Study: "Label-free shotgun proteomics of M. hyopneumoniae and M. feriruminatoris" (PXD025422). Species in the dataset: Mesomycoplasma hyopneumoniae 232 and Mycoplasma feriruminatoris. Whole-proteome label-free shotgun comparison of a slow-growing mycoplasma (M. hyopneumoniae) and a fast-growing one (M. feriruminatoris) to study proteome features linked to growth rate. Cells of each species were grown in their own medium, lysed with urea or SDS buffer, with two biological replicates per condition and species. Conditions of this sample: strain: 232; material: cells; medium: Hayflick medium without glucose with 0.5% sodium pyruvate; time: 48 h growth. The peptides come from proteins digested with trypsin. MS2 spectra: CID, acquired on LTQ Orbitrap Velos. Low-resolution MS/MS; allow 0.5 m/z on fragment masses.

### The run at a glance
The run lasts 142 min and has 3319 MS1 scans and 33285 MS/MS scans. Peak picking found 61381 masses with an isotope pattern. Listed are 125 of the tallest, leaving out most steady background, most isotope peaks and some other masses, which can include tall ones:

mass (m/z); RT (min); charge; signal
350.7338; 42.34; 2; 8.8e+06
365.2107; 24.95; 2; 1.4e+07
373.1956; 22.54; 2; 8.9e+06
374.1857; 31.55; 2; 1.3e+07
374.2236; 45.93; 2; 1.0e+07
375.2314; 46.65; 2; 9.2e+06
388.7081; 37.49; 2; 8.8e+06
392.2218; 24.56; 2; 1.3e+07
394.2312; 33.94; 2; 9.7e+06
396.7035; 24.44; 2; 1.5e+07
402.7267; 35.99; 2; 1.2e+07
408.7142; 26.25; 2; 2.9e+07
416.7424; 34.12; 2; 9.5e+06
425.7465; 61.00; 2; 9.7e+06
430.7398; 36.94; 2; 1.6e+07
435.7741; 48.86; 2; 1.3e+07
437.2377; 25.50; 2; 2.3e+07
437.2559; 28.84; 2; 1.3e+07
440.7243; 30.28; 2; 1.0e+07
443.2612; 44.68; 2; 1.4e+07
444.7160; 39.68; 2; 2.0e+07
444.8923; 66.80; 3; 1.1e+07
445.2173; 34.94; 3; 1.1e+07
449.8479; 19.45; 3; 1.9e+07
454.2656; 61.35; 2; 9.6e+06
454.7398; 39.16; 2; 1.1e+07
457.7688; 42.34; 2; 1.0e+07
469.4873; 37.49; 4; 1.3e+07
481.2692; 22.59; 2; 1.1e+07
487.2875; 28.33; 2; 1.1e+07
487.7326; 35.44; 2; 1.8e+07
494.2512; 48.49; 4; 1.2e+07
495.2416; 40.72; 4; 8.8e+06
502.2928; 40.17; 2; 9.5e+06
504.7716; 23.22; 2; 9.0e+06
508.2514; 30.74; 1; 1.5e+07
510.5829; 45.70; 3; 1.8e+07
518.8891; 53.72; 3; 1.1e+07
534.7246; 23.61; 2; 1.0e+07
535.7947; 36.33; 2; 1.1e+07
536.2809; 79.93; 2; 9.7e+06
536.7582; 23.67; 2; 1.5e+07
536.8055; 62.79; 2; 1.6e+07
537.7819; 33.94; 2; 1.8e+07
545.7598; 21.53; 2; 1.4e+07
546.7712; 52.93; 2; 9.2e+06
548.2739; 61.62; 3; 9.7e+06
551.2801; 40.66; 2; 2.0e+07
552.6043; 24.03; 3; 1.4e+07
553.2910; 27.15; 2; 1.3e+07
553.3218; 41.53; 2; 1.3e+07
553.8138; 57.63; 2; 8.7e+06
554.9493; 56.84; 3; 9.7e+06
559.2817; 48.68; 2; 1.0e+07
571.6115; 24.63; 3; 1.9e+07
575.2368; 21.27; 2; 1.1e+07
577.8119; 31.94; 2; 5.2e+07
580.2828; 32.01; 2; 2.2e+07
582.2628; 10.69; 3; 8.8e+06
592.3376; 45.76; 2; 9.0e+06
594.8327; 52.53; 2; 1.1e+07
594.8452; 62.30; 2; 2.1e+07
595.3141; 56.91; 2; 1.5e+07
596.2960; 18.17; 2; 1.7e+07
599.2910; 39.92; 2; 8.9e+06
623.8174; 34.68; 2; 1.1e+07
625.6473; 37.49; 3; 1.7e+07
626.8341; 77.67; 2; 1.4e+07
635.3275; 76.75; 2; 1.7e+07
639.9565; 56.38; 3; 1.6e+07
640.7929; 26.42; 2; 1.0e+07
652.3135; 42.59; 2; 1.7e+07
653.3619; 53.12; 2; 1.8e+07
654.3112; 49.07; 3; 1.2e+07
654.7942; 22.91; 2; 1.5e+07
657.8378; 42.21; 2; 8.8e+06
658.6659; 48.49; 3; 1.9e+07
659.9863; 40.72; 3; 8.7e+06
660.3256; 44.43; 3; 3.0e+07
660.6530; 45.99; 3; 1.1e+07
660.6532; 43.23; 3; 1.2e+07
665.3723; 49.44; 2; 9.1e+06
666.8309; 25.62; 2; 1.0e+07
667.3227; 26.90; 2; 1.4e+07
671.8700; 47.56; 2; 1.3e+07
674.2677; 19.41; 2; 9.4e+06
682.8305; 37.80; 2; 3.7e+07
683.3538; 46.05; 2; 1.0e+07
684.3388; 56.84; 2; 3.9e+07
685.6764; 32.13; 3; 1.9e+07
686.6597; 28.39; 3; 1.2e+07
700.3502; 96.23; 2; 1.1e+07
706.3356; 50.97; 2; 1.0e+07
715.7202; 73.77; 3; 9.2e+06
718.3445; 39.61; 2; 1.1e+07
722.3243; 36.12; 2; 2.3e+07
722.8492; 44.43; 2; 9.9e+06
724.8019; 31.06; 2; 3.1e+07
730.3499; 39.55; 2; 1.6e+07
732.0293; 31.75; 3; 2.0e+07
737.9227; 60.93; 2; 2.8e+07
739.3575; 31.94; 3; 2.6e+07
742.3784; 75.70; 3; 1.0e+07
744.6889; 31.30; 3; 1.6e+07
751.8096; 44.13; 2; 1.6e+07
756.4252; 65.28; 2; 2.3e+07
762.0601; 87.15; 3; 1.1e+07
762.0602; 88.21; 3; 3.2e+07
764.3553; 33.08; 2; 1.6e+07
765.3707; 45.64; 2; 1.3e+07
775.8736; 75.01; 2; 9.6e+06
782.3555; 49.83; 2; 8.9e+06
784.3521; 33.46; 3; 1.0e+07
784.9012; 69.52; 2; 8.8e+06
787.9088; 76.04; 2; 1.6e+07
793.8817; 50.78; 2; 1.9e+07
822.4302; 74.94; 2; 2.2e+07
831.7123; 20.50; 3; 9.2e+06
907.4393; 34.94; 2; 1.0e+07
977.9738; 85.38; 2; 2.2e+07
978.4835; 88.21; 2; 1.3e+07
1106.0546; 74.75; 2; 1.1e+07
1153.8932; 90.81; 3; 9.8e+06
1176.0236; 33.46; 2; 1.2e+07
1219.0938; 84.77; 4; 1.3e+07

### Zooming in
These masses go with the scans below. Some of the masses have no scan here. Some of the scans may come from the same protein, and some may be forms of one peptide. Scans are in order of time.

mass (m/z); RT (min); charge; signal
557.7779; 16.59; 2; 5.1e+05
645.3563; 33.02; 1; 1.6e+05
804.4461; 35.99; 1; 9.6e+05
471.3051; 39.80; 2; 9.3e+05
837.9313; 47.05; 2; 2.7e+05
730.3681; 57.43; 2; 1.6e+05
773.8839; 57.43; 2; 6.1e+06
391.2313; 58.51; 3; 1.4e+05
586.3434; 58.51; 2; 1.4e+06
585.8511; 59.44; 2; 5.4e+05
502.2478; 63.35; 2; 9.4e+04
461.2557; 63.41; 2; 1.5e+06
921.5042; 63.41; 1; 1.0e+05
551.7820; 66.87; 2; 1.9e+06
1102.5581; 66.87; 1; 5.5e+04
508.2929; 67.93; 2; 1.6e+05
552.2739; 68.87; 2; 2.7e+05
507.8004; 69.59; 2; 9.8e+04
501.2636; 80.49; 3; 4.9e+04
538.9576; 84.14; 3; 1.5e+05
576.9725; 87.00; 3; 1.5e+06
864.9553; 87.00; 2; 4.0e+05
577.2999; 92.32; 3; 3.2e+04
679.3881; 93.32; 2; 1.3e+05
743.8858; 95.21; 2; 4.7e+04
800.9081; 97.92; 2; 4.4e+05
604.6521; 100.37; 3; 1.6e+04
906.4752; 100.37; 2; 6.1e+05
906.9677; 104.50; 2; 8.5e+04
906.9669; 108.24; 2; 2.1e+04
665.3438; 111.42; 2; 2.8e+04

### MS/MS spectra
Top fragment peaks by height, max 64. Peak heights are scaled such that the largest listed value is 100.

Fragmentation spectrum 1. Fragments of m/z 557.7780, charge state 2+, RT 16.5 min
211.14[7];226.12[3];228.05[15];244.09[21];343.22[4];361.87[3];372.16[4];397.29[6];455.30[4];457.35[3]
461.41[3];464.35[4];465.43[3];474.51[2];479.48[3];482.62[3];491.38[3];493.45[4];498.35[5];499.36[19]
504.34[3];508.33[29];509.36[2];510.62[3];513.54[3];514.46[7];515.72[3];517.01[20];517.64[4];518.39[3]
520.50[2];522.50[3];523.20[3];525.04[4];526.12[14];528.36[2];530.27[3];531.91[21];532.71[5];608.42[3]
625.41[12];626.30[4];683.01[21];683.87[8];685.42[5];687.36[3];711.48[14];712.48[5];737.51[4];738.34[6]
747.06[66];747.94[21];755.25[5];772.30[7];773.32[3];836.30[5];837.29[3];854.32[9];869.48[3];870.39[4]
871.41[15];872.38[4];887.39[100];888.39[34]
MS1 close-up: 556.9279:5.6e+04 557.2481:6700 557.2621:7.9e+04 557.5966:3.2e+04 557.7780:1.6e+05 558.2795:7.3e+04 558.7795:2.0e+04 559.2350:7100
Match: VQN(+0.98)SNNNVPK
Estimated probability: 0.55
Alternatives: VQNSN(+0.98)NNVPK, 0.20; VQNSNN(+0.98)NVPK, 0.15
The doubt is over which residue is modified.
Protein: Protein p102 (P102, Q601M0, Mesomycoplasma hyopneumoniae)
Peak assignments (first sequence):
| m/z | ion |
|---|---|
| 211.14 | b2-NH3 |
| 226.12 | y2-H2O |
| 228.05 | b2 |
| 244.09 | y2 |
| 457.35 | y4 |
| 499.36 | y9-H2O²⁺ |
| 508.33 | y9²⁺ |
| 526.12 | b5-H2O |
| 685.42 | y6 |
| 854.32 | b8-NH3 |
| 870.39 | y8-NH3 |
| 871.41 | b8 |
| 872.38 | b8 isotope |
| 887.39 | y8 |
| 888.39 | y8 isotope |

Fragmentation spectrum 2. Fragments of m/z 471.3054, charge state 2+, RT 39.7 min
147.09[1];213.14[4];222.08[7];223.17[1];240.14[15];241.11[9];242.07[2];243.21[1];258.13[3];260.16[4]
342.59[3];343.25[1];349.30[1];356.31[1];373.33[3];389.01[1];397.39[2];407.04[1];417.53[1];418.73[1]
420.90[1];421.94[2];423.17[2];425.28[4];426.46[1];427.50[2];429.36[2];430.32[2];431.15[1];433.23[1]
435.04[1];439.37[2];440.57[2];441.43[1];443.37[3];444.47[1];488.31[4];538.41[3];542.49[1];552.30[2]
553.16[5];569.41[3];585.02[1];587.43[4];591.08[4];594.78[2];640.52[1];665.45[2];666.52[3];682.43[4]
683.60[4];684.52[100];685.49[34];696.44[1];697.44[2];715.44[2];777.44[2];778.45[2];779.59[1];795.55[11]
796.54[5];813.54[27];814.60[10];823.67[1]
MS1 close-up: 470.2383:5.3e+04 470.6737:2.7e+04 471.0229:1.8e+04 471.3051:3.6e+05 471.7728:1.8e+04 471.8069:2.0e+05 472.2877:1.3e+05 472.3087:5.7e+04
Match: KEPTIILK
Estimated probability: 0.98
Alternatives: none close
Protein: Protein p102 (P102, Q601M0, Mesomycoplasma hyopneumoniae)
Peak assignments:
| m/z | ion |
|---|---|
| 240.14 | b2-H2O |
| 258.13 | b2 |
| 260.16 | y2 |
| 373.33 | y3 |
| 439.37 | b4-NH3 |
| 587.43 | y5 |
| 665.45 | b6-NH3 |
| 666.52 | y6-H2O |
| 682.43 | b6 |
| 684.52 | y6 |
| 685.49 | y6 isotope |
| 778.45 | b7-NH3 |
| 779.59 | b7-NH3 isotope |
| 795.55 | b7 |
| 813.54 | y7 |
| 814.60 | y7 isotope |

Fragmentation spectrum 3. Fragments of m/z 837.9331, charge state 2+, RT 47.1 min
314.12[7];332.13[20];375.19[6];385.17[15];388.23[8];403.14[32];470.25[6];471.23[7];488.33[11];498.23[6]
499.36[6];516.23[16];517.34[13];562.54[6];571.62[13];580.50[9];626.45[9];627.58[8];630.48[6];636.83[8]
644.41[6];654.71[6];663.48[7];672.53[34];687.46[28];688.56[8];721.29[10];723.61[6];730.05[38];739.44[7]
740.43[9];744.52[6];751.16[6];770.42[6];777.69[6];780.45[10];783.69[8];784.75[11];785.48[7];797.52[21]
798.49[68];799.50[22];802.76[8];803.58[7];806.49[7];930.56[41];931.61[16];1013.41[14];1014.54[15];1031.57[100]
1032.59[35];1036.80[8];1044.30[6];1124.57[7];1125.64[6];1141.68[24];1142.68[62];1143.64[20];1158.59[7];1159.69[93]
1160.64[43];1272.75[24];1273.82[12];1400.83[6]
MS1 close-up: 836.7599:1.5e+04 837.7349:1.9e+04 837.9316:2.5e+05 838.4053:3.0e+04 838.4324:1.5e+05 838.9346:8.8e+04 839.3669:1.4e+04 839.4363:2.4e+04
Match: SEDAIQTDQGLELKK
Estimated probability: 0.99
Alternatives: none close
Protein: Protein p102 (P102, Q601M0, Mesomycoplasma hyopneumoniae)
Peak assignments:
| m/z | ion |
|---|---|
| 314.12 | b3-H2O |
| 332.13 | b3 |
| 375.19 | a4 |
| 385.17 | b4-H2O |
| 388.23 | y3 |
| 403.14 | b4 |
| 488.33 | a5 |
| 498.23 | b5-H2O |
| 516.23 | b5 |
| 517.34 | y4 |
| 580.50 | y10²⁺ |
| 630.48 | y5 |
| 636.83 | y11²⁺ |
| 644.41 | b6 |
| 663.48 | y12-H2O²⁺ |
| 672.53 | y12²⁺ |
| 687.46 | y6 |
| 688.56 | y6 isotope |
| 730.05 | y13²⁺ |
| 785.48 | y14-H2O²⁺ |
| 797.52 | y7-H2O |
| 798.49 | y7-NH3 |
| 799.50 | y7-NH3 isotope |
| 930.56 | y8 |
| 931.61 | y8 isotope |
| 1014.54 | y9-NH3 |
| 1031.57 | y9 |
| 1032.59 | y9 isotope |
| 1141.68 | y10-H2O |
| 1158.59 | b11 |
| 1159.69 | y10 |
| 1160.64 | y10 isotope |
| 1272.75 | y11 |
| 1273.82 | y11 isotope |
| 1400.83 | b13 |

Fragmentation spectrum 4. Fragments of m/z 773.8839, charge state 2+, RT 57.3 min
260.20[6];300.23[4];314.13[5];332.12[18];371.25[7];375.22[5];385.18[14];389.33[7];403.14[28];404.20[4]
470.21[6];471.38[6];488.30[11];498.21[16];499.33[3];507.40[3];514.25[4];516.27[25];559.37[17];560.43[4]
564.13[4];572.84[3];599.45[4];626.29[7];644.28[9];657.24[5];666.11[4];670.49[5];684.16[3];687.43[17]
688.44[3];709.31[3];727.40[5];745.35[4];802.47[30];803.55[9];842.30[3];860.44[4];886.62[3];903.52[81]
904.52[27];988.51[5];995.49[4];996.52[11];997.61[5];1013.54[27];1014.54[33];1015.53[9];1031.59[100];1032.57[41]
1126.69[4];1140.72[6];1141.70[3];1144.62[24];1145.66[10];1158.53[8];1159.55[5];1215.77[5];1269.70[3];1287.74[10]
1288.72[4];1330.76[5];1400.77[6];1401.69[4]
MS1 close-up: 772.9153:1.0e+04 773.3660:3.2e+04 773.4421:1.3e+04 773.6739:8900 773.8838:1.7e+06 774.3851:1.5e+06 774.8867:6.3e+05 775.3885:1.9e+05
Against scan 3, the neutral mass is about 128.10 Da lighter. The peaks in common include that scan's b3, b4, b5, b6, b11 and b13. Moved by the same mass: that scan's y3 to 260.20 (y2 here), y4 to 389.33 (y3 here), y6 to 559.37 (y5 here), y8 to 802.47 (y7 here), y9 to 903.52 (y8 here).
Match: SEDAIQTDQGLELK
Estimated probability: 0.99
Alternatives: none close
Protein: Protein p102 (P102, Q601M0, Mesomycoplasma hyopneumoniae)
Peak assignments:
| m/z | ion |
|---|---|
| 260.20 | y2 |
| 314.13 | b3-H2O |
| 332.12 | b3 |
| 371.25 | y3-H2O |
| 375.22 | a4 |
| 385.18 | b4-H2O |
| 389.33 | y3 |
| 403.14 | b4 |
| 404.20 | b4 isotope |
| 488.30 | a5 |
| 498.21 | b5-H2O |
| 499.33 | b5-H2O isotope |
| 516.27 | b5 |
| 559.37 | y5 |
| 560.43 | y5 isotope |
| 572.84 | y10²⁺ |
| 626.29 | b6-H2O |
| 644.28 | b6 |
| 670.49 | y6-NH3 |
| 687.43 | y6 |
| 688.44 | y6 isotope |
| 727.40 | b7-H2O |
| 745.35 | b7 |
| 802.47 | y7 |
| 803.55 | y7 isotope |
| 842.30 | b8-H2O |
| 860.44 | b8 |
| 903.52 | y8 |
| 904.52 | y8 isotope |
| 988.51 | b9 |
| 1013.54 | y9-H2O |
| 1014.54 | y9-NH3 |
| 1015.53 | y9-NH3 isotope |
| 1031.59 | y9 |
| 1032.57 | y9 isotope |
| 1126.69 | y10-H2O |
| 1144.62 | y10 |
| 1145.66 | y10 isotope |
| 1158.53 | b11 |
| 1159.55 | b11 isotope |
| 1215.77 | y11 |
| 1269.70 | b12-H2O |
| 1287.74 | b12 |
| 1288.72 | b12 isotope |
| 1330.76 | y12 |
| 1400.77 | b13 |
| 1401.69 | b13 isotope |

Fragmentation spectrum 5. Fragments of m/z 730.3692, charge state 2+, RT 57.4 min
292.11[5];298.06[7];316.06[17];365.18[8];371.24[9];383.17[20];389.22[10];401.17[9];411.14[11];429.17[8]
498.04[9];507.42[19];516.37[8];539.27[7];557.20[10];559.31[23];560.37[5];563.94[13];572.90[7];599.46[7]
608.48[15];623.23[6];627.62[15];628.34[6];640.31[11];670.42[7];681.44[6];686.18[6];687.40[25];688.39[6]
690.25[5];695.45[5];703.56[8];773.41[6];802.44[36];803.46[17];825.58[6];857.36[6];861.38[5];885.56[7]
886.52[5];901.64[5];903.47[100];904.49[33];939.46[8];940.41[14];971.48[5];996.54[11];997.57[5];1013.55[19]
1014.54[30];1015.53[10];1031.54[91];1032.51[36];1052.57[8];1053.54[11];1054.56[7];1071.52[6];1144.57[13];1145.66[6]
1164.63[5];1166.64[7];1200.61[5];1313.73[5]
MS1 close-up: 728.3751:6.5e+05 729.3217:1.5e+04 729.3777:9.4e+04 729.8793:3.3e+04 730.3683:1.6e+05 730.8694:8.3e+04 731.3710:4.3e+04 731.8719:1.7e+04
Against scan 4, this peptide measures about 87.03 Da lighter. The two peak together, so the shorter may have broken off the longer in the ion source. Shared peaks include scan 4's y3, y5, y6, y7, y8, y9, y10 and y10²⁺. Moved by the same mass: scan 4's b4 to 316.06 (b3 here), b5 to 429.17 (b4 here), b6 to 557.20 (b5 here), b8 to 773.41 (b7 here), b11 to 1071.52 (b10 here).
Match: EDAIQTDQGLELK
Estimated probability: 0.99
Alternatives: none close
Protein: Protein p102 (P102, Q601M0, Mesomycoplasma hyopneumoniae)
Peak assignments:
| m/z | ion |
|---|---|
| 298.06 | b3-H2O |
| 316.06 | b3 |
| 371.24 | y3-H2O |
| 389.22 | y3 |
| 401.17 | a4 |
| 411.14 | b4-H2O |
| 429.17 | b4 |
| 507.42 | y9-H2O²⁺ |
| 516.37 | y9²⁺ |
| 539.27 | b5-H2O |
| 557.20 | b5 |
| 559.31 | y5 |
| 560.37 | y5 isotope |
| 563.94 | y10-H2O²⁺ |
| 572.90 | y10²⁺ |
| 608.48 | y11²⁺ |
| 640.31 | b6-H2O |
| 670.42 | y6-NH3 |
| 687.40 | y6 |
| 688.39 | y6 isotope |
| 773.41 | b7 |
| 802.44 | y7 |
| 803.46 | y7 isotope |
| 885.56 | y8-H2O |
| 903.47 | y8 |
| 904.49 | y8 isotope |
| 940.41 | b9-H2O |
| 1013.55 | y9-H2O |
| 1014.54 | y9-NH3 |
| 1015.53 | y9-NH3 isotope |
| 1031.54 | y9 |
| 1032.51 | y9 isotope |
| 1053.54 | b10-H2O |
| 1071.52 | b10 |
| 1144.57 | y10 |
| 1145.66 | y10 isotope |
| 1200.61 | b11 |

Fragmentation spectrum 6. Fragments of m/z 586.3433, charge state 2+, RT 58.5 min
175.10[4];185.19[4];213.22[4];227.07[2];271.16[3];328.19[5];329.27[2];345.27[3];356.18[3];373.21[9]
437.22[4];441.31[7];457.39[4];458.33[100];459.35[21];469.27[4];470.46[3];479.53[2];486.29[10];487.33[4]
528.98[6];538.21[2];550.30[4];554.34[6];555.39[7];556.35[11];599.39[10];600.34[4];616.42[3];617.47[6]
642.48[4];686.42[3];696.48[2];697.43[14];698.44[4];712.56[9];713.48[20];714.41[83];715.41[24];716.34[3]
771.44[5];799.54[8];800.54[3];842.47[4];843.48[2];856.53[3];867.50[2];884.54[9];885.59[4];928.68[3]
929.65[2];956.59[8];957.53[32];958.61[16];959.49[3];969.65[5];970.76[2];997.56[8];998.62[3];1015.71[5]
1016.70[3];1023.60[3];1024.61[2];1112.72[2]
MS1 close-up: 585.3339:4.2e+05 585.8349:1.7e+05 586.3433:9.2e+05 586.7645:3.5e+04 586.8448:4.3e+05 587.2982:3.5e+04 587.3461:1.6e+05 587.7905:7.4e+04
Match: RSELIN(+0.98)GLIR
Estimated probability: 0.99
Alternatives: none close
Protein: Protein p102 (P102, Q601M0, Mesomycoplasma hyopneumoniae)
Peak assignments:
| m/z | ion |
|---|---|
| 175.10 | y1 |
| 227.07 | b2-NH3 |
| 271.16 | y2-NH3 |
| 345.27 | a3 |
| 356.18 | b3-NH3 |
| 373.21 | b3 |
| 441.31 | y4-NH3 |
| 458.33 | y4 |
| 459.35 | y4 isotope |
| 469.27 | b4-NH3 |
| 486.29 | b4 |
| 487.33 | b4 isotope |
| 555.39 | y5-H2O |
| 556.35 | y5-NH3 |
| 599.39 | b5 |
| 600.34 | b5 isotope |
| 696.48 | b6-H2O |
| 697.43 | b6-NH3 |
| 698.44 | b6-NH3 isotope |
| 714.41 | b6 |
| 715.41 | b6 isotope |
| 771.44 | b7 |
| 799.54 | y7 |
| 800.54 | y7 isotope |
| 856.53 | a8 |
| 867.50 | b8-NH3 |
| 884.54 | b8 |
| 885.59 | b8 isotope |
| 928.68 | y8 |
| 929.65 | y8 isotope |
| 997.56 | b9 |
| 1015.71 | y9 |
| 1016.70 | y9 isotope |

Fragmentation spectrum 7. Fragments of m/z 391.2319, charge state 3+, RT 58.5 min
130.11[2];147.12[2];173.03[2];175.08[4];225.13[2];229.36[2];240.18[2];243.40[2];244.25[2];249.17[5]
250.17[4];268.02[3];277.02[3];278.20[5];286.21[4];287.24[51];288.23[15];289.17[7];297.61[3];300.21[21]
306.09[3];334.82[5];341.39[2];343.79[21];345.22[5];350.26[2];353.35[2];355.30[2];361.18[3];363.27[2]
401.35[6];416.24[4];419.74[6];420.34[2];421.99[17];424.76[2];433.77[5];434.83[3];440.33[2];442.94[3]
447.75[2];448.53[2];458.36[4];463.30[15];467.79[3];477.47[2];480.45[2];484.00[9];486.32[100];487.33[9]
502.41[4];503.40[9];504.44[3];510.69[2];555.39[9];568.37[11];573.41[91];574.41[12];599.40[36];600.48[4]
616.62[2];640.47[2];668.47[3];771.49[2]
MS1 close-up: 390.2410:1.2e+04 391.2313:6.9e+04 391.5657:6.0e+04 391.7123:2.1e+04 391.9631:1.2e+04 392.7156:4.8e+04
Same neutral mass as scan 6, at another charge and at about the same time. The peaks in common include scan 6's b4, b5, b7, y1 and y4.
Match: RSELIN(+0.98)GLIR
Estimated probability: 0.99
Alternatives: none close
Protein: Protein p102 (P102, Q601M0, Mesomycoplasma hyopneumoniae)
Peak assignments:
| m/z | ion |
|---|---|
| 175.08 | y1 |
| 287.24 | y5²⁺ |
| 288.23 | y2 |
| 300.21 | b5²⁺ |
| 343.79 | y6²⁺ |
| 345.22 | a3 |
| 401.35 | y3 |
| 440.33 | y4-H2O |
| 442.94 | b8²⁺ |
| 458.36 | y4 |
| 486.32 | b4 |
| 487.33 | b4 isotope |
| 573.41 | y5 |
| 574.41 | y5 isotope |
| 599.40 | b5 |
| 600.48 | b5 isotope |
| 771.49 | b7 |

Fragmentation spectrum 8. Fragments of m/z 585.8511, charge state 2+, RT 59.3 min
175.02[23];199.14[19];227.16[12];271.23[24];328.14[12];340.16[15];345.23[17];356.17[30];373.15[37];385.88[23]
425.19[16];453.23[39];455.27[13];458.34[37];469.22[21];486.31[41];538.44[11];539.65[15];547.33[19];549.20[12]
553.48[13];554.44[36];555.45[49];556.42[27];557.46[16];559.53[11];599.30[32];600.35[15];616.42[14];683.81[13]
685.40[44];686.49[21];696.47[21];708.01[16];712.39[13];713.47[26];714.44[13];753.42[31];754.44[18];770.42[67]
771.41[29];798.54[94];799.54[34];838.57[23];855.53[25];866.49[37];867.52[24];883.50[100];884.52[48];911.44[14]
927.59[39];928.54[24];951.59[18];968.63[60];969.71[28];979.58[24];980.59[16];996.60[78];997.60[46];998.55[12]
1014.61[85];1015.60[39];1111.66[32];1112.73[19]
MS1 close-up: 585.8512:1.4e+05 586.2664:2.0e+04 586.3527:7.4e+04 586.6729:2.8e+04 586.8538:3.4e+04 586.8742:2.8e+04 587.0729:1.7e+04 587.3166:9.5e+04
Compared with scan 6, the neutral mass is about 0.98 Da lighter. Recurring here: that scan's b3, b4, b5, y1 and y4.
Match: RSELINGLIR
Estimated probability: 0.99
Alternatives: none close
Protein: Protein p102 (P102, Q601M0, Mesomycoplasma hyopneumoniae)
Peak assignments:
| m/z | ion |
|---|---|
| 175.02 | y1 |
| 227.16 | b2-NH3 |
| 271.23 | y2-NH3 |
| 345.23 | a3 |
| 356.17 | b3-NH3 |
| 373.15 | b3 |
| 385.88 | b7²⁺ |
| 458.34 | y4 |
| 469.22 | b4-NH3 |
| 486.31 | b4 |
| 599.30 | b5 |
| 600.35 | b5 isotope |
| 685.40 | y6 |
| 686.49 | y6 isotope |
| 696.47 | b6-NH3 |
| 713.47 | b6 |
| 714.44 | b6 isotope |
| 753.42 | b7-NH3 |
| 754.44 | b7-NH3 isotope |
| 770.42 | b7 |
| 771.41 | b7 isotope |
| 798.54 | y7 |
| 799.54 | y7 isotope |
| 855.53 | a8 |
| 866.49 | b8-NH3 |
| 867.52 | b8-NH3 isotope |
| 883.50 | b8 |
| 884.52 | b8 isotope |
| 927.59 | y8 |
| 928.54 | y8 isotope |
| 979.58 | b9-NH3 |
| 980.59 | b9-NH3 isotope |
| 996.60 | b9 |
| 997.60 | b9 isotope |
| 1014.61 | y9 |
| 1015.60 | y9 isotope |

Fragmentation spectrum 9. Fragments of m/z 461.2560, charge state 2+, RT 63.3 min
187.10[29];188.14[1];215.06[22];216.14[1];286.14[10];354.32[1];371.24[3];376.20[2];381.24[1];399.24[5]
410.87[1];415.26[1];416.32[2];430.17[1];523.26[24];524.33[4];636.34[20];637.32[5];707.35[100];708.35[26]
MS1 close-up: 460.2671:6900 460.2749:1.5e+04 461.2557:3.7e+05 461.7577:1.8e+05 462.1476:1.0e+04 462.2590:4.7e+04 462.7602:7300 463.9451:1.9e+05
Match: TLAIFNDK
Estimated probability: 0.99
Alternatives: none close
Protein: Protein p102 (P102, Q601M0, Mesomycoplasma hyopneumoniae)
Peak assignments:
| m/z | ion |
|---|---|
| 187.10 | a2 |
| 215.06 | b2 |
| 286.14 | b3 |
| 371.24 | a4 |
| 376.20 | y3 |
| 381.24 | b4-H2O |
| 399.24 | b4 |
| 523.26 | y4 |
| 524.33 | y4 isotope |
| 636.34 | y5 |
| 637.32 | y5 isotope |
| 707.35 | y6 |
| 708.35 | y6 isotope |

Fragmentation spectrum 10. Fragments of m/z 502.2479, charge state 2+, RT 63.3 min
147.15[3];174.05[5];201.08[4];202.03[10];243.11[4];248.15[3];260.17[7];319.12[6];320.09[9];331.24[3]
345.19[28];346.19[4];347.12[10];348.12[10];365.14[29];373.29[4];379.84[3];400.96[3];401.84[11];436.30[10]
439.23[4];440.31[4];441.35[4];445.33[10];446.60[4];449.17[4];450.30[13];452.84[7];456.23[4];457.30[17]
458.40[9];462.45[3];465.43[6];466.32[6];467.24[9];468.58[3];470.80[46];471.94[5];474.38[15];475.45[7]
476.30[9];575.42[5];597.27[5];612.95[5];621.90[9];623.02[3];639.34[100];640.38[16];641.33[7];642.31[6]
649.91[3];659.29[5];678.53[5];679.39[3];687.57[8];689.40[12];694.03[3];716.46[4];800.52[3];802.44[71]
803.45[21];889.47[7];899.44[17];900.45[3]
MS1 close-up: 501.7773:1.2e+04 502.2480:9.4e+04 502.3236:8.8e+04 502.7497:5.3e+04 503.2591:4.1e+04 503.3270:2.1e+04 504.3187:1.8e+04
Match: NSYFFPTK
Estimated probability: 0.99
Alternatives: none close
Protein: Protein p102 (P102, Q601M0, Mesomycoplasma hyopneumoniae)
Peak assignments:
| m/z | ion |
|---|---|
| 147.15 | y1 |
| 174.05 | a2 |
| 202.03 | b2 |
| 248.15 | y2 |
| 320.09 | y5²⁺ |
| 345.19 | y3 |
| 347.12 | b3-H2O |
| 365.14 | b3 |
| 401.84 | y6²⁺ |
| 436.30 | y7-H2O²⁺ |
| 445.33 | y7²⁺ |
| 639.34 | y5 |
| 640.38 | y5 isotope |
| 659.29 | b5 |
| 802.44 | y6 |
| 803.45 | y6 isotope |
| 889.47 | y7 |

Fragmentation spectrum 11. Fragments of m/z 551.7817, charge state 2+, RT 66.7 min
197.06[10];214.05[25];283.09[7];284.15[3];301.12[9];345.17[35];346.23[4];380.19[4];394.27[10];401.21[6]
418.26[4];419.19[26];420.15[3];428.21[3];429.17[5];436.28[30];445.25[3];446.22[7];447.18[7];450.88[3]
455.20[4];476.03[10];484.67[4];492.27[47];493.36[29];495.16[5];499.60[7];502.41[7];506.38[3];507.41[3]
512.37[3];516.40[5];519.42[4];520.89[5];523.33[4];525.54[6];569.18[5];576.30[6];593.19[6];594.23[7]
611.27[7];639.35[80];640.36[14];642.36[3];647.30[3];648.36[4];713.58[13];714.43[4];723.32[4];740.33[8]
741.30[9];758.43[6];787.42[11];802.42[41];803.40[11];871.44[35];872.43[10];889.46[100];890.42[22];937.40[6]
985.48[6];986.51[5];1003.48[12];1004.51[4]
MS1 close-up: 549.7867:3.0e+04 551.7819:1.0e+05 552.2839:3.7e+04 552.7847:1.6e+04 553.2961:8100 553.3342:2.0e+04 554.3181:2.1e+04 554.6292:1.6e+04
Compared with scan 10, the neutral mass is about 99.07 Da heavier. Recurring here: scan 10's y3, y5, y6, y7 and y7²⁺. Moved by the same mass: scan 10's b2 to 301.12 (b3 here), b5 to 758.43 (b6 here).
Match: VNSYFFPTK
Estimated probability: 0.99
Alternatives: none close
Protein: Protein p102 (P102, Q601M0, Mesomycoplasma hyopneumoniae)
Peak assignments:
| m/z | ion |
|---|---|
| 197.06 | b2-NH3 |
| 214.05 | b2 |
| 283.09 | b3-H2O |
| 301.12 | b3 |
| 345.17 | y3 |
| 436.28 | y7-H2O²⁺ or a4 |
| 445.25 | y7²⁺ |
| 446.22 | b4-H2O |
| 447.18 | b4-NH3 |
| 492.27 | y4 |
| 593.19 | b5-H2O |
| 594.23 | b5-NH3 |
| 611.27 | b5 |
| 639.35 | y5 |
| 640.36 | y5 isotope |
| 740.33 | b6-H2O |
| 741.30 | b6-NH3 |
| 758.43 | b6 |
| 802.42 | y6 |
| 803.40 | y6 isotope |
| 871.44 | y7-H2O |
| 889.46 | y7 |
| 890.42 | y7 isotope |
| 985.48 | y8-H2O |
| 1003.48 | y8 |
| 1004.51 | y8 isotope |

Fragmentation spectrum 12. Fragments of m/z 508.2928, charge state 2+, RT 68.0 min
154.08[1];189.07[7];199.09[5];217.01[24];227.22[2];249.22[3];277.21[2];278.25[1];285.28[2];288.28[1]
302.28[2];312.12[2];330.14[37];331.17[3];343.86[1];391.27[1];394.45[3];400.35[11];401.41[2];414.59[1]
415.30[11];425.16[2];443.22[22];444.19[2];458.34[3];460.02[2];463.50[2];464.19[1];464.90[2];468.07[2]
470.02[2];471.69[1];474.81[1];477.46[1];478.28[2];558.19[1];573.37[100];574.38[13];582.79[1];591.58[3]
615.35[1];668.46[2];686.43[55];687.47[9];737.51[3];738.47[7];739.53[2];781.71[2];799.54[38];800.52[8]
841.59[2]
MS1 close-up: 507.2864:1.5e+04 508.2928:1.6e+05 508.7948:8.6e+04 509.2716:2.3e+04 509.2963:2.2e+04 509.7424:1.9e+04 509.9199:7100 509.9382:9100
Against scan 6, this peptide measures about 156.10 Da lighter. The peaks in common include scan 6's y4 and y7. Shifted by that mass: that scan's b3 to 217.01 (b2 here), b4 to 330.14 (b3 here), b5 to 443.22 (b4 here), b9 to 841.59 (b8 here).
Match: SELIN(+0.98)GLIR
Estimated probability: 0.99
Alternatives: none close
Protein: Protein p102 (P102, Q601M0, Mesomycoplasma hyopneumoniae)
Peak assignments:
| m/z | ion |
|---|---|
| 189.07 | a2 |
| 199.09 | b2-H2O |
| 217.01 | b2 |
| 330.14 | b3 |
| 400.35 | y7²⁺ |
| 415.30 | a4 |
| 443.22 | b4 |
| 444.19 | b4 isotope |
| 458.34 | y4 |
| 573.37 | y5 |
| 574.38 | y5 isotope |
| 686.43 | y6 |
| 687.47 | y6 isotope |
| 799.54 | y7 |
| 800.52 | y7 isotope |
| 841.59 | b8 |

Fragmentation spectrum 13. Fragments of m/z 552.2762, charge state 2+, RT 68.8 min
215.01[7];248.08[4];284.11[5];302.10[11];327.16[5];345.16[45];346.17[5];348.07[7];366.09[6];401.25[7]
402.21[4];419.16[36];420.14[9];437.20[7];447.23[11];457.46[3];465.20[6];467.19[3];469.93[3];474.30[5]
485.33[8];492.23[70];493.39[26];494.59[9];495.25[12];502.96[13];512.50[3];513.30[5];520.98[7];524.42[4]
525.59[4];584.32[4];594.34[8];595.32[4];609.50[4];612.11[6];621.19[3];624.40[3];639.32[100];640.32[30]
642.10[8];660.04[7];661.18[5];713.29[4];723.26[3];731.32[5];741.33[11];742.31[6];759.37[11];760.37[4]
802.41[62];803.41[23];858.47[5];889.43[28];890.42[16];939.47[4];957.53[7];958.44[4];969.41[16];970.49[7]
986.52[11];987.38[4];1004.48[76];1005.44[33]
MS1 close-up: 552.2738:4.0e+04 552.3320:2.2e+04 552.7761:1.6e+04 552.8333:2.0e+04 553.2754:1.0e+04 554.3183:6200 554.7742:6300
Against scan 11, the neutral mass is about 0.99 Da heavier. Shared peaks include scan 11's y3, y4, y5, y6 and y7.
Match: VN(+0.98)SYFFPTK
Estimated probability: 0.99
Alternatives: none close
Protein: Protein p102 (P102, Q601M0, Mesomycoplasma hyopneumoniae)
Peak assignments:
| m/z | ion |
|---|---|
| 215.01 | b2 |
| 248.08 | y2 |
| 284.11 | b3-H2O |
| 302.10 | b3 |
| 327.16 | y3-H2O |
| 345.16 | y3 |
| 437.20 | a4 |
| 447.23 | b4-H2O |
| 465.20 | b4 |
| 474.30 | y4-H2O |
| 492.23 | y4 |
| 493.39 | y4 isotope |
| 502.96 | y8²⁺ |
| 594.34 | b5-H2O |
| 639.32 | y5 |
| 640.32 | y5 isotope |
| 731.32 | a6 |
| 741.33 | b6-H2O |
| 759.37 | b6 |
| 760.37 | b6 isotope |
| 802.41 | y6 |
| 803.41 | y6 isotope |
| 889.43 | y7 |
| 890.42 | y7 isotope |
| 939.47 | b8-H2O |
| 957.53 | b8 |
| 958.44 | b8 isotope |
| 986.52 | y8-H2O |
| 1004.48 | y8 |
| 1005.44 | y8 isotope |

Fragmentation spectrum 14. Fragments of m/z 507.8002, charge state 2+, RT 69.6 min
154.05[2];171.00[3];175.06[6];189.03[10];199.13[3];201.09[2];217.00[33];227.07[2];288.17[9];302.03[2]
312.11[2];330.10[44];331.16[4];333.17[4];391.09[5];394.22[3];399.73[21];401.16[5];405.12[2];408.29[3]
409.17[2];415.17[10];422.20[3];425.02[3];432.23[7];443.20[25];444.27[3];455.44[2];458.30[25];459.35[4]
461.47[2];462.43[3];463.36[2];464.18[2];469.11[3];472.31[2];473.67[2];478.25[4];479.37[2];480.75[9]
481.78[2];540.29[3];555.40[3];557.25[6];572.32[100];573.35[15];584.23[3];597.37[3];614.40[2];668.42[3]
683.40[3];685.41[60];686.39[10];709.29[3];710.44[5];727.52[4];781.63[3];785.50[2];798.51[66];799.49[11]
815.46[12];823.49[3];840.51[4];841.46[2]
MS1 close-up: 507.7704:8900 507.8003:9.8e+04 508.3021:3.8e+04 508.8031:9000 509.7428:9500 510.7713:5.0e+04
Against scan 12, the neutral mass is about 0.99 Da lighter. Recurring here: that scan's b2, b3, b4 and y4.
Match: SELINGLIR
Estimated probability: 0.99
Alternatives: none close
Protein: Protein p102 (P102, Q601M0, Mesomycoplasma hyopneumoniae)
Peak assignments:
| m/z | ion |
|---|---|
| 175.06 | y1 |
| 189.03 | a2 |
| 199.13 | b2-H2O |
| 217.00 | b2 |
| 288.17 | y2 |
| 312.11 | b3-H2O |
| 330.10 | b3 |
| 399.73 | y7²⁺ |
| 401.16 | y3 |
| 415.17 | a4 |
| 443.20 | b4 |
| 444.27 | b4 isotope |
| 458.30 | y4 |
| 459.35 | y4 isotope |
| 540.29 | b5-NH3 |
| 557.25 | b5 |
| 572.32 | y5 |
| 573.35 | y5 isotope |
| 668.42 | y6-NH3 |
| 685.41 | y6 |
| 686.39 | y6 isotope |
| 709.29 | b7-H2O |
| 710.44 | b7-NH3 |
| 798.51 | y7 |
| 799.49 | y7 isotope |
| 823.49 | b8-NH3 |
| 840.51 | b8 |
| 841.46 | b8 isotope |

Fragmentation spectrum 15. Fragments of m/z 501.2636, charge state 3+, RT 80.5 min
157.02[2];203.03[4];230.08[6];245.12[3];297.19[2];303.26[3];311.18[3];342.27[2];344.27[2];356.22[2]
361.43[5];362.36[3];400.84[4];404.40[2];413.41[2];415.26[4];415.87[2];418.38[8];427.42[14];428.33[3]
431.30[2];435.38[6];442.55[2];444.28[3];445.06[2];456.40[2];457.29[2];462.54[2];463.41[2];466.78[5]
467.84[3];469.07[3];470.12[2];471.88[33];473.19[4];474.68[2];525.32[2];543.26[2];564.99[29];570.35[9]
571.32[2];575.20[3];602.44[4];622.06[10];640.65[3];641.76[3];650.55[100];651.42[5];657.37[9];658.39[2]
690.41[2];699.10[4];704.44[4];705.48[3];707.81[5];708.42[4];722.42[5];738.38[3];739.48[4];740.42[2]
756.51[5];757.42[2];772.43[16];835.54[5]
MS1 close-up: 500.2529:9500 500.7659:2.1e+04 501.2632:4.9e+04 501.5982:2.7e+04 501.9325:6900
Match: SDGNWINLLADRK
Estimated probability: 0.99
Alternatives: none close
Protein: Protein p102 (P102, Q601M0, Mesomycoplasma hyopneumoniae)
Peak assignments:
| m/z | ion |
|---|---|
| 203.03 | b2 |
| 303.26 | y2 |
| 418.38 | y3 |
| 471.88 | y8²⁺ |
| 564.99 | y9²⁺ |
| 602.44 | y5 |
| 622.06 | y10²⁺ |
| 650.55 | y11²⁺ |

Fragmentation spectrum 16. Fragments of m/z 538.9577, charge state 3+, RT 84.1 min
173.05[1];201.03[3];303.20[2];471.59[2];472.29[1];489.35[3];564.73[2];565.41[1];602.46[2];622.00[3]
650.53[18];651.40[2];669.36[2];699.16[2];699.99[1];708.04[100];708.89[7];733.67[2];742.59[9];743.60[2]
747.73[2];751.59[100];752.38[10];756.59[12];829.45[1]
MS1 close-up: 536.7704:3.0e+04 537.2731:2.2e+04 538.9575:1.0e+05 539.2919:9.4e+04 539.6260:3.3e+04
Compared with scan 15, this peptide measures about 113.08 Da heavier. The peaks in common include scan 15's y5, y9²⁺, y10²⁺ and y11²⁺.
Match: ISDGNWINLLADRK
Estimated probability: 0.99
Alternatives: none close
Protein: Protein p102 (P102, Q601M0, Mesomycoplasma hyopneumoniae)
Peak assignments:
| m/z | ion |
|---|---|
| 201.03 | b2 |
| 489.35 | y4 |
| 564.73 | y9²⁺ |
| 602.46 | y5 |
| 622.00 | y10²⁺ |
| 650.53 | y11²⁺ |
| 708.04 | y12²⁺ |
| 742.59 | y13-H2O²⁺ |
| 751.59 | y13²⁺ |
| 829.45 | y7 |

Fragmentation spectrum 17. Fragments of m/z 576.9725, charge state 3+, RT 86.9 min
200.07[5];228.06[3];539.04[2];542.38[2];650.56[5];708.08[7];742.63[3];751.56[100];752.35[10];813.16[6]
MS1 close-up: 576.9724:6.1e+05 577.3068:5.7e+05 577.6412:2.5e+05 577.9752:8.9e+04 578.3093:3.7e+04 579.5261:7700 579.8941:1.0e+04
Against scan 16, the neutral mass is about 114.04 Da heavier. Recurring here: that scan's y11²⁺, y12²⁺ and y13²⁺.
Match: NISDGNWINLLADRK
Estimated probability: 0.60
Alternatives: something else, 0.40
Protein: Protein p102 (P102, Q601M0, Mesomycoplasma hyopneumoniae), if the peptide is right
Peak assignments:
| m/z | ion |
|---|---|
| 200.07 | a2 |
| 228.06 | b2 |
| 650.56 | y11²⁺ |
| 708.08 | y12²⁺ |
| 742.63 | y13-H2O²⁺ |
| 751.56 | y13²⁺ |

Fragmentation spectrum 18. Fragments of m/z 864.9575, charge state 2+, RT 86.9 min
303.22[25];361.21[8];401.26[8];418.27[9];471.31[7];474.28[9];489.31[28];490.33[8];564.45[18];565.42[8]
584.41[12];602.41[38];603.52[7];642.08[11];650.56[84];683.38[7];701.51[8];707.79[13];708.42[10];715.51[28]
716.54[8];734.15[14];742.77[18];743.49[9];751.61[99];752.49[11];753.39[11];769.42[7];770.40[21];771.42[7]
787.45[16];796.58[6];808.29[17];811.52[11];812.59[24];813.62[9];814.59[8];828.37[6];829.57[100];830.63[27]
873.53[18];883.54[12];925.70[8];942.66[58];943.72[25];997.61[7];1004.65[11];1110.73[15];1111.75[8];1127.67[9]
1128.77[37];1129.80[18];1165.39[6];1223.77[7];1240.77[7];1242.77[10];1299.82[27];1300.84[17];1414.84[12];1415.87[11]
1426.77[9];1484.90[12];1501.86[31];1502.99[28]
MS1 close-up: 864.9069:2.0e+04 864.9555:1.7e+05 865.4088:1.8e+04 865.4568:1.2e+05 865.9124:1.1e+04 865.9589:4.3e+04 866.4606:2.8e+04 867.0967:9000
Against scan 16, this peptide measures about 114.05 Da heavier. The peaks in common include scan 16's y4, y5, y7, y11²⁺ and y13²⁺.
Match: NISDGNWINLLADRK
Estimated probability: 0.99
Alternatives: none close
Protein: Protein p102 (P102, Q601M0, Mesomycoplasma hyopneumoniae)
Peak assignments:
| m/z | ion |
|---|---|
| 303.22 | y2 |
| 401.26 | y3-NH3 |
| 418.27 | y3 |
| 471.31 | y4-H2O |
| 489.31 | y4 |
| 490.33 | y4 isotope |
| 584.41 | y5-H2O or b6-NH3 |
| 602.41 | y5 |
| 603.52 | y5 isotope |
| 650.56 | y11²⁺ |
| 715.51 | y6 |
| 716.54 | y6 isotope |
| 751.61 | y13²⁺ |
| 769.42 | b7-H2O |
| 770.40 | b7-NH3 |
| 771.42 | b7-NH3 isotope |
| 787.45 | b7 |
| 808.29 | y14²⁺ |
| 811.52 | y7-H2O |
| 812.59 | y7-NH3 |
| 813.62 | y7-NH3 isotope |
| 829.57 | y7 |
| 830.63 | y7 isotope |
| 883.54 | b8-NH3 |
| 925.70 | y8-NH3 |
| 942.66 | y8 |
| 943.72 | y8 isotope |
| 997.61 | b9-NH3 |
| 1110.73 | y9-H2O |
| 1127.67 | b10 |
| 1128.77 | y9 |
| 1129.80 | y9 isotope |
| 1223.77 | b11-NH3 |
| 1240.77 | b11 |
| 1242.77 | y10 |
| 1299.82 | y11 |
| 1300.84 | y11 isotope |
| 1414.84 | y12 |
| 1415.87 | y12 isotope |
| 1426.77 | b13 |
| 1484.90 | y13-NH3 |
| 1501.86 | y13 |
| 1502.99 | y13 isotope |

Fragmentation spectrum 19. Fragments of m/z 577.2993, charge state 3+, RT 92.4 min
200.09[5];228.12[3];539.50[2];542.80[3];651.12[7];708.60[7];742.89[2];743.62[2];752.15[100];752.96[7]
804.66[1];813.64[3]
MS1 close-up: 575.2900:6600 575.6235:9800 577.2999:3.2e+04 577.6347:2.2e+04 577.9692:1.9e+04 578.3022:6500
Match: NISDGDWINLLADRK
Estimated probability: 0.60
Alternatives: something else, 0.40
Protein: Protein p102 (P102, Q601M0, Mesomycoplasma hyopneumoniae) (or a close relative), if the peptide is right
Peak assignments:
| m/z | ion |
|---|---|
| 200.09 | a2 |
| 228.12 | b2 |
| 651.12 | y11²⁺ |
| 708.60 | y12²⁺ |
| 742.89 | y13-H2O²⁺ |
| 752.15 | y13²⁺ |

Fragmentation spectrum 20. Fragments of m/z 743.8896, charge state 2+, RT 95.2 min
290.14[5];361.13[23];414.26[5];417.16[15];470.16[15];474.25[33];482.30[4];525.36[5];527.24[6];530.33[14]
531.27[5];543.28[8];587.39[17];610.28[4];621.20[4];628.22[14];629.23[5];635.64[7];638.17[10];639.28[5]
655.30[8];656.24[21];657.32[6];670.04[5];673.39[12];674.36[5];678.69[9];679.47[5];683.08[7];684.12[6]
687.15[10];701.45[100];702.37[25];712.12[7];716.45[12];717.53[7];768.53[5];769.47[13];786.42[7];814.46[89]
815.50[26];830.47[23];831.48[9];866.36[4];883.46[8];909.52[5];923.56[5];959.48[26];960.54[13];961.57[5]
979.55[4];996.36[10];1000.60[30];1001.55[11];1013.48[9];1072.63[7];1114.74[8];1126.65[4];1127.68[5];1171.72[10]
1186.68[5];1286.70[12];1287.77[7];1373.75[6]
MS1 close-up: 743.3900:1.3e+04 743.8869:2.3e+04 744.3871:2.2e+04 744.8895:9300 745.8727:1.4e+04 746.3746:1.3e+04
Relative to scan 16, this peptide measures about 128.09 Da lighter. Moved by the same mass: scan 16's y4 to 361.13 (y3 here), y5 to 474.25 (y4 here), y7 to 701.45 (y6 here).
Match: ISDGNWINLLADR
Estimated probability: 0.99
Alternatives: none close
Protein: Protein p102 (P102, Q601M0, Mesomycoplasma hyopneumoniae)
Peak assignments:
| m/z | ion |
|---|---|
| 290.14 | y2 |
| 361.13 | y3 |
| 470.16 | b5-NH3 |
| 474.25 | y4 |
| 587.39 | y5 |
| 655.30 | b6-H2O |
| 656.24 | b6-NH3 |
| 657.32 | b6-NH3 isotope |
| 673.39 | b6 |
| 674.36 | b6 isotope |
| 701.45 | y6 |
| 702.37 | y6 isotope |
| 768.53 | b7-H2O |
| 769.47 | b7-NH3 |
| 786.42 | b7 |
| 814.46 | y7 |
| 815.50 | y7 isotope |
| 883.46 | b8-NH3 |
| 996.36 | b9-NH3 |
| 1000.60 | y8 |
| 1001.55 | y8 isotope |
| 1013.48 | b9 |
| 1114.74 | y9 |
| 1126.65 | b10 |
| 1171.72 | y10 |
| 1286.70 | y11 |
| 1287.77 | y11 isotope |
| 1373.75 | y12 |

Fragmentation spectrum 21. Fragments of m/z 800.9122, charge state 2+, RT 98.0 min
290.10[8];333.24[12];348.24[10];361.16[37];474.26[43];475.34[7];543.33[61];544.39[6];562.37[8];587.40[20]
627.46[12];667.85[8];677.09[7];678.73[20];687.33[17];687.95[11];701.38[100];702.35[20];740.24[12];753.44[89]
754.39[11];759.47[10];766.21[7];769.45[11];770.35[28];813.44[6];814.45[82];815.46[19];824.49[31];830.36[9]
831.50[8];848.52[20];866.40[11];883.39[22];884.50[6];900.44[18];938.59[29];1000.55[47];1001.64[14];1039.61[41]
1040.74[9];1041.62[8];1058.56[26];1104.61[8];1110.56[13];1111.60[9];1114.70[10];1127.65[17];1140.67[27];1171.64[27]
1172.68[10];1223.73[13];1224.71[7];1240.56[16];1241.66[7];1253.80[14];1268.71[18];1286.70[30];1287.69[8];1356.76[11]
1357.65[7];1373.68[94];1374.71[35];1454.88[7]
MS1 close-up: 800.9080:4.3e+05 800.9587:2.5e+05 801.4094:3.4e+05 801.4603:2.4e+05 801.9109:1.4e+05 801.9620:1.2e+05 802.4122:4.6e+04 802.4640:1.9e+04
Relative to scan 20, the neutral mass is about 114.05 Da heavier. The peaks in common include scan 20's y5, y6, y7, y8, y9, y10, y11 and y12. Shifted by that mass: scan 20's b7 to 900.44 (b8 here), b9 to 1127.65 (b10 here), b10 to 1240.56 (b11 here).
Match: NISDGNWINLLADR
Estimated probability: 0.90
Alternatives: none close
Protein: Protein p102 (P102, Q601M0, Mesomycoplasma hyopneumoniae)
Peak assignments:
| m/z | ion |
|---|---|
| 290.10 | y2 |
| 361.16 | y3 |
| 474.26 | y4 |
| 475.34 | y4 isotope |
| 587.40 | y5 |
| 687.33 | y12²⁺ |
| 701.38 | y6 |
| 702.35 | y6 isotope |
| 770.35 | b7-NH3 |
| 814.45 | y7 |
| 815.46 | y7 isotope |
| 883.39 | b8-NH3 |
| 884.50 | b8-NH3 isotope |
| 900.44 | b8 |
| 1000.55 | y8 |
| 1001.64 | y8 isotope |
| 1110.56 | b10-NH3 |
| 1111.60 | b10-NH3 isotope |
| 1114.70 | y9 |
| 1127.65 | b10 |
| 1171.64 | y10 |
| 1172.68 | y10 isotope |
| 1240.56 | b11 |
| 1241.66 | b11 isotope |
| 1268.71 | y11-H2O |
| 1286.70 | y11 |
| 1287.69 | y11 isotope |
| 1373.68 | y12 |
| 1374.71 | y12 isotope |

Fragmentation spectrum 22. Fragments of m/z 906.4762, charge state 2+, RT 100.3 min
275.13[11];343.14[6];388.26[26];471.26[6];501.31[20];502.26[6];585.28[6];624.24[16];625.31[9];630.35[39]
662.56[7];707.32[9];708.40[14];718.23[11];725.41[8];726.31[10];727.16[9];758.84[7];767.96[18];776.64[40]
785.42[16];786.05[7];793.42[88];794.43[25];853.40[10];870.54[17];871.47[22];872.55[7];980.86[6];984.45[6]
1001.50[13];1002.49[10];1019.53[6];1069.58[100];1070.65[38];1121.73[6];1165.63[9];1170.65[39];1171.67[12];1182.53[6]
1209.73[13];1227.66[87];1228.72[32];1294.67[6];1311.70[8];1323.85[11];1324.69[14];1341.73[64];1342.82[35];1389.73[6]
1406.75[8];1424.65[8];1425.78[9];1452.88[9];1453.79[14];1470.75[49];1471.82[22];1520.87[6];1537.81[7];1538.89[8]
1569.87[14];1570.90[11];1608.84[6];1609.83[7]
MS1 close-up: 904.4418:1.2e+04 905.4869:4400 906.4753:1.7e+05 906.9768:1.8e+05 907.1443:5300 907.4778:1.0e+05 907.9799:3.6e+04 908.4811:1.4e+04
Match: EIVENGTYLYEILAGK
Estimated probability: 0.99
Alternatives: none close
Protein: Protein p102 (P102, Q601M0, Mesomycoplasma hyopneumoniae)
Peak assignments:
| m/z | ion |
|---|---|
| 275.13 | y3 |
| 388.26 | y4 |
| 471.26 | b4 |
| 501.31 | y5 |
| 502.26 | y5 isotope |
| 585.28 | b5 |
| 624.24 | b6-H2O |
| 630.35 | y6 |
| 662.56 | y12-H2O²⁺ |
| 725.41 | b7-H2O |
| 726.31 | b7-NH3 |
| 776.64 | y14-H2O²⁺ |
| 785.42 | y14²⁺ |
| 793.42 | y7 |
| 794.43 | y7 isotope |
| 1001.50 | b9-H2O |
| 1019.53 | b9 |
| 1069.58 | y9 |
| 1070.65 | y9 isotope |
| 1165.63 | b10-NH3 |
| 1170.65 | y10 |
| 1171.67 | y10 isotope |
| 1182.53 | b10 |
| 1209.73 | y11-H2O |
| 1227.66 | y11 |
| 1228.72 | y11 isotope |
| 1294.67 | b11-NH3 |
| 1311.70 | b11 |
| 1324.69 | y12-NH3 |
| 1341.73 | y12 |
| 1342.82 | y12 isotope |
| 1406.75 | b12-H2O |
| 1424.65 | b12 |
| 1453.79 | y13-NH3 |
| 1470.75 | y13 |
| 1471.82 | y13 isotope |
| 1520.87 | b13-NH3 |
| 1537.81 | b13 |
| 1538.89 | b13 isotope |
| 1569.87 | y14 |
| 1570.90 | y14 isotope |
| 1608.84 | b14 |

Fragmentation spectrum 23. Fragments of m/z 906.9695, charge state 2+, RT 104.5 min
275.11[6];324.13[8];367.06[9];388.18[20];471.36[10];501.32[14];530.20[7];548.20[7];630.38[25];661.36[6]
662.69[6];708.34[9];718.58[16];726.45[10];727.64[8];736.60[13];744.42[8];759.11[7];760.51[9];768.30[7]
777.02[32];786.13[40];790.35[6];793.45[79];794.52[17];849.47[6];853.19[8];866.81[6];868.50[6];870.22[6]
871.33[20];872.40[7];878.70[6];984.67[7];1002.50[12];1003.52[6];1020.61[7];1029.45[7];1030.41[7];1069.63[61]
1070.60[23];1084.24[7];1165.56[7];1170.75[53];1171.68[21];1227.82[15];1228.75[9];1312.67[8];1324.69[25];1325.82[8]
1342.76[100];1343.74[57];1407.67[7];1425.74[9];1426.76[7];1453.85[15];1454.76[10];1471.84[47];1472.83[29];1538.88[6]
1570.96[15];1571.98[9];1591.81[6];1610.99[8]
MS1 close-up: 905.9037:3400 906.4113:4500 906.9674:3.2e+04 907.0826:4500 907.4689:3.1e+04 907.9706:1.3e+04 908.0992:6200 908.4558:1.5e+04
Compared with scan 22, the neutral mass is about 0.99 Da heavier. The peaks in common include that scan's y3, y4, y5, y6, y7, y9, y10 and y11.
Match: EIVEN(+0.98)GTYLYEILAGK
Estimated probability: 0.95
Alternatives: none close
Protein: Protein p102 (P102, Q601M0, Mesomycoplasma hyopneumoniae)
Peak assignments:
| m/z | ion |
|---|---|
| 275.11 | y3 |
| 324.13 | b3-H2O |
| 388.18 | y4 |
| 471.36 | b4 |
| 501.32 | y5 |
| 630.38 | y6 |
| 726.45 | b7-H2O |
| 736.60 | y13²⁺ |
| 744.42 | b7 |
| 777.02 | y14-H2O²⁺ |
| 786.13 | y14²⁺ |
| 793.45 | y7 |
| 794.52 | y7 isotope |
| 1002.50 | b9-H2O |
| 1020.61 | b9 |
| 1069.63 | y9 |
| 1070.60 | y9 isotope |
| 1165.56 | b10-H2O |
| 1170.75 | y10 |
| 1171.68 | y10 isotope |
| 1227.82 | y11 |
| 1228.75 | y11 isotope |
| 1312.67 | b11 |
| 1324.69 | y12-H2O |
| 1325.82 | y12-H2O isotope |
| 1342.76 | y12 |
| 1343.74 | y12 isotope |
| 1407.67 | b12-H2O |
| 1425.74 | b12 |
| 1426.76 | b12 isotope |
| 1453.85 | y13-H2O |
| 1454.76 | y13-H2O isotope |
| 1471.84 | y13 |
| 1472.83 | y13 isotope |
| 1538.88 | b13 |
| 1570.96 | y14 |
| 1571.98 | y14 isotope |
| 1591.81 | b14-H2O |

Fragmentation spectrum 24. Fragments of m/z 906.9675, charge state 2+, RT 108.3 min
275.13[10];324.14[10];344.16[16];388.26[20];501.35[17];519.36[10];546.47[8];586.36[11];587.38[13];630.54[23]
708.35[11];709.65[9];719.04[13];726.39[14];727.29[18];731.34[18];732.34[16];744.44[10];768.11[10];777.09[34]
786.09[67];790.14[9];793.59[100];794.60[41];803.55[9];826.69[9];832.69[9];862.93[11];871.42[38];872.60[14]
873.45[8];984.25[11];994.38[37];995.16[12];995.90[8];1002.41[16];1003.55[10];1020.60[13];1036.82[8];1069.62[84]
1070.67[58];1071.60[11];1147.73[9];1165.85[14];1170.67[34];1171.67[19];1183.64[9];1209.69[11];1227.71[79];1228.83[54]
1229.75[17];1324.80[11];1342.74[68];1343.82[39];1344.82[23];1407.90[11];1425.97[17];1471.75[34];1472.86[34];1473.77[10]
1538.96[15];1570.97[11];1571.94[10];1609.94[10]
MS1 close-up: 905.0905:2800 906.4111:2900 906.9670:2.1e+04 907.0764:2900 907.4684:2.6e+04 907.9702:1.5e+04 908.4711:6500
Same precursor as scan 23, but 4 min later. Recurring here: scan 23's y7, y9, y10, y11, y12, y13, y14 and y14²⁺.
Match: EIVEN(+0.98)GTYLYEILAGK
Estimated probability: 0.99
Alternatives: none close
Protein: Protein p102 (P102, Q601M0, Mesomycoplasma hyopneumoniae)
Peak assignments:
| m/z | ion |
|---|---|
| 275.13 | y3 |
| 324.14 | b3-H2O |
| 388.26 | y4 |
| 501.35 | y5 |
| 586.36 | b5 |
| 630.54 | y6 |
| 726.39 | b7-H2O |
| 727.29 | b7-NH3 |
| 744.44 | b7 |
| 777.09 | y14-H2O²⁺ |
| 786.09 | y14²⁺ |
| 793.59 | y7 |
| 794.60 | y7 isotope |
| 1020.60 | b9 |
| 1069.62 | y9 |
| 1070.67 | y9 isotope |
| 1170.67 | y10 |
| 1171.67 | y10 isotope |
| 1183.64 | b10 |
| 1209.69 | y11-H2O |
| 1227.71 | y11 |
| 1228.83 | y11 isotope |
| 1342.74 | y12 |
| 1343.82 | y12 isotope |
| 1471.75 | y13 |
| 1472.86 | y13 isotope |
| 1570.97 | y14 |
| 1571.94 | y14 isotope |
| 1609.94 | b14 |

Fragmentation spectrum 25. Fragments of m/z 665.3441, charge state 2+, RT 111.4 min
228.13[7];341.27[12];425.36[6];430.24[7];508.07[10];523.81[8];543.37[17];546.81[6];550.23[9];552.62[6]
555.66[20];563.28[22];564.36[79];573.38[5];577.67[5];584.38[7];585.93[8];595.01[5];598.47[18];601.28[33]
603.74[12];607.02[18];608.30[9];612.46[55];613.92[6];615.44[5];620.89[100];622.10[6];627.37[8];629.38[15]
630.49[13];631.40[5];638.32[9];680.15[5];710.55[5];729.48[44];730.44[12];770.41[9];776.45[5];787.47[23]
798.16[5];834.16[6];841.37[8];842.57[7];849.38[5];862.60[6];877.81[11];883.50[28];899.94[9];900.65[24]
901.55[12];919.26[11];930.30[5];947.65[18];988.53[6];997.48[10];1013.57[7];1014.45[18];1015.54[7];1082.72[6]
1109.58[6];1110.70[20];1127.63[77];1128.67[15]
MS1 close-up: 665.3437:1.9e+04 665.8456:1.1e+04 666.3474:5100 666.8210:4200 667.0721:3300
Against scan 21, the neutral mass is about 271.14 Da lighter. Recurring here: scan 21's b10. Moved by the same mass: that scan's y7 to 543.37 (y5 here), y8 to 729.48 (y6 here), y10 to 900.65 (y8 here).
Match: NISDGNWINLLA
Estimated probability: 0.99
Alternatives: none close
Protein: Protein p102 (P102, Q601M0, Mesomycoplasma hyopneumoniae)
Peak assignments:
| m/z | ion |
|---|---|
| 228.13 | b2 |
| 543.37 | y5 |
| 573.38 | a6 |
| 584.38 | b6-NH3 |
| 601.28 | b6 |
| 729.48 | y6 |
| 730.44 | y6 isotope |
| 770.41 | b7-NH3 |
| 787.47 | b7 |
| 883.50 | b8-NH3 or y8-NH3 |
| 900.65 | y8 |
| 901.55 | y8 isotope |
| 997.48 | b9-NH3 or y9-H2O |
| 1014.45 | b9 |
| 1109.58 | b10-H2O |
| 1110.70 | b10-NH3 |
| 1127.63 | b10 |
| 1128.67 | b10 isotope |

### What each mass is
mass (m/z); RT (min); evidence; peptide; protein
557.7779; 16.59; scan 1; VQN(+0.98)SNNNVPK (site uncertain); P102
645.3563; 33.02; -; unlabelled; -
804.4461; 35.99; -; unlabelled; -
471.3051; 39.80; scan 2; KEPTIILK; P102
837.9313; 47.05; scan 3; SEDAIQTDQGLELKK; P102
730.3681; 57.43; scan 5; EDAIQTDQGLELK; P102
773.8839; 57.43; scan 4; SEDAIQTDQGLELK; P102
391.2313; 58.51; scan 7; RSELIN(+0.98)GLIR; P102
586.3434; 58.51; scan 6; RSELIN(+0.98)GLIR; P102
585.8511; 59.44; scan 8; RSELINGLIR; P102
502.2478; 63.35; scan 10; NSYFFPTK; P102
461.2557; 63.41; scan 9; TLAIFNDK; P102
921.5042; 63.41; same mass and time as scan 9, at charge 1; TLAIFNDK; P102
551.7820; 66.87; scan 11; VNSYFFPTK; P102
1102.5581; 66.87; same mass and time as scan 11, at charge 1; VNSYFFPTK; P102
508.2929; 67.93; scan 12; SELIN(+0.98)GLIR; P102
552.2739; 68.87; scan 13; VN(+0.98)SYFFPTK; P102
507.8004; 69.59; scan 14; SELINGLIR; P102
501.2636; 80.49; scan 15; SDGNWINLLADRK; P102
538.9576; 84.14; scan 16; ISDGNWINLLADRK; P102
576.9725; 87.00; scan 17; NISDGNWINLLADRK (uncertain); P102, if the peptide is right
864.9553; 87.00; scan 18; NISDGNWINLLADRK; P102
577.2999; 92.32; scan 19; NISDGDWINLLADRK (uncertain); P102 (or a close relative), if the peptide is right
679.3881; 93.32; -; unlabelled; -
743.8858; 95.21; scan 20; ISDGNWINLLADR; P102
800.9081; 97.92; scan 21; NISDGNWINLLADR; P102
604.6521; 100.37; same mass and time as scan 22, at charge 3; EIVENGTYLYEILAGK; P102
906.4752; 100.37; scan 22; EIVENGTYLYEILAGK; P102
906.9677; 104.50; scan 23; EIVEN(+0.98)GTYLYEILAGK; P102
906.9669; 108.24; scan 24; EIVEN(+0.98)GTYLYEILAGK; P102
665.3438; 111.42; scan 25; NISDGNWINLLA; P102

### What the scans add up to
- Scans 1, 2, 3, 4, 5, 6, 7, 8, 9, 10, 11, 12, 13, 14, 15, 16, 18, 20, 21, 22, 23, 24 and 25: 17 peptides of Protein p102 (P102, Q601M0, Mesomycoplasma hyopneumoniae). These scans cover residues 707-721, 753-767, 775-784, 787-802, 807-815, 864-879 and 890-899 of its 904 residues. Scans 17 and 19 may belong here too.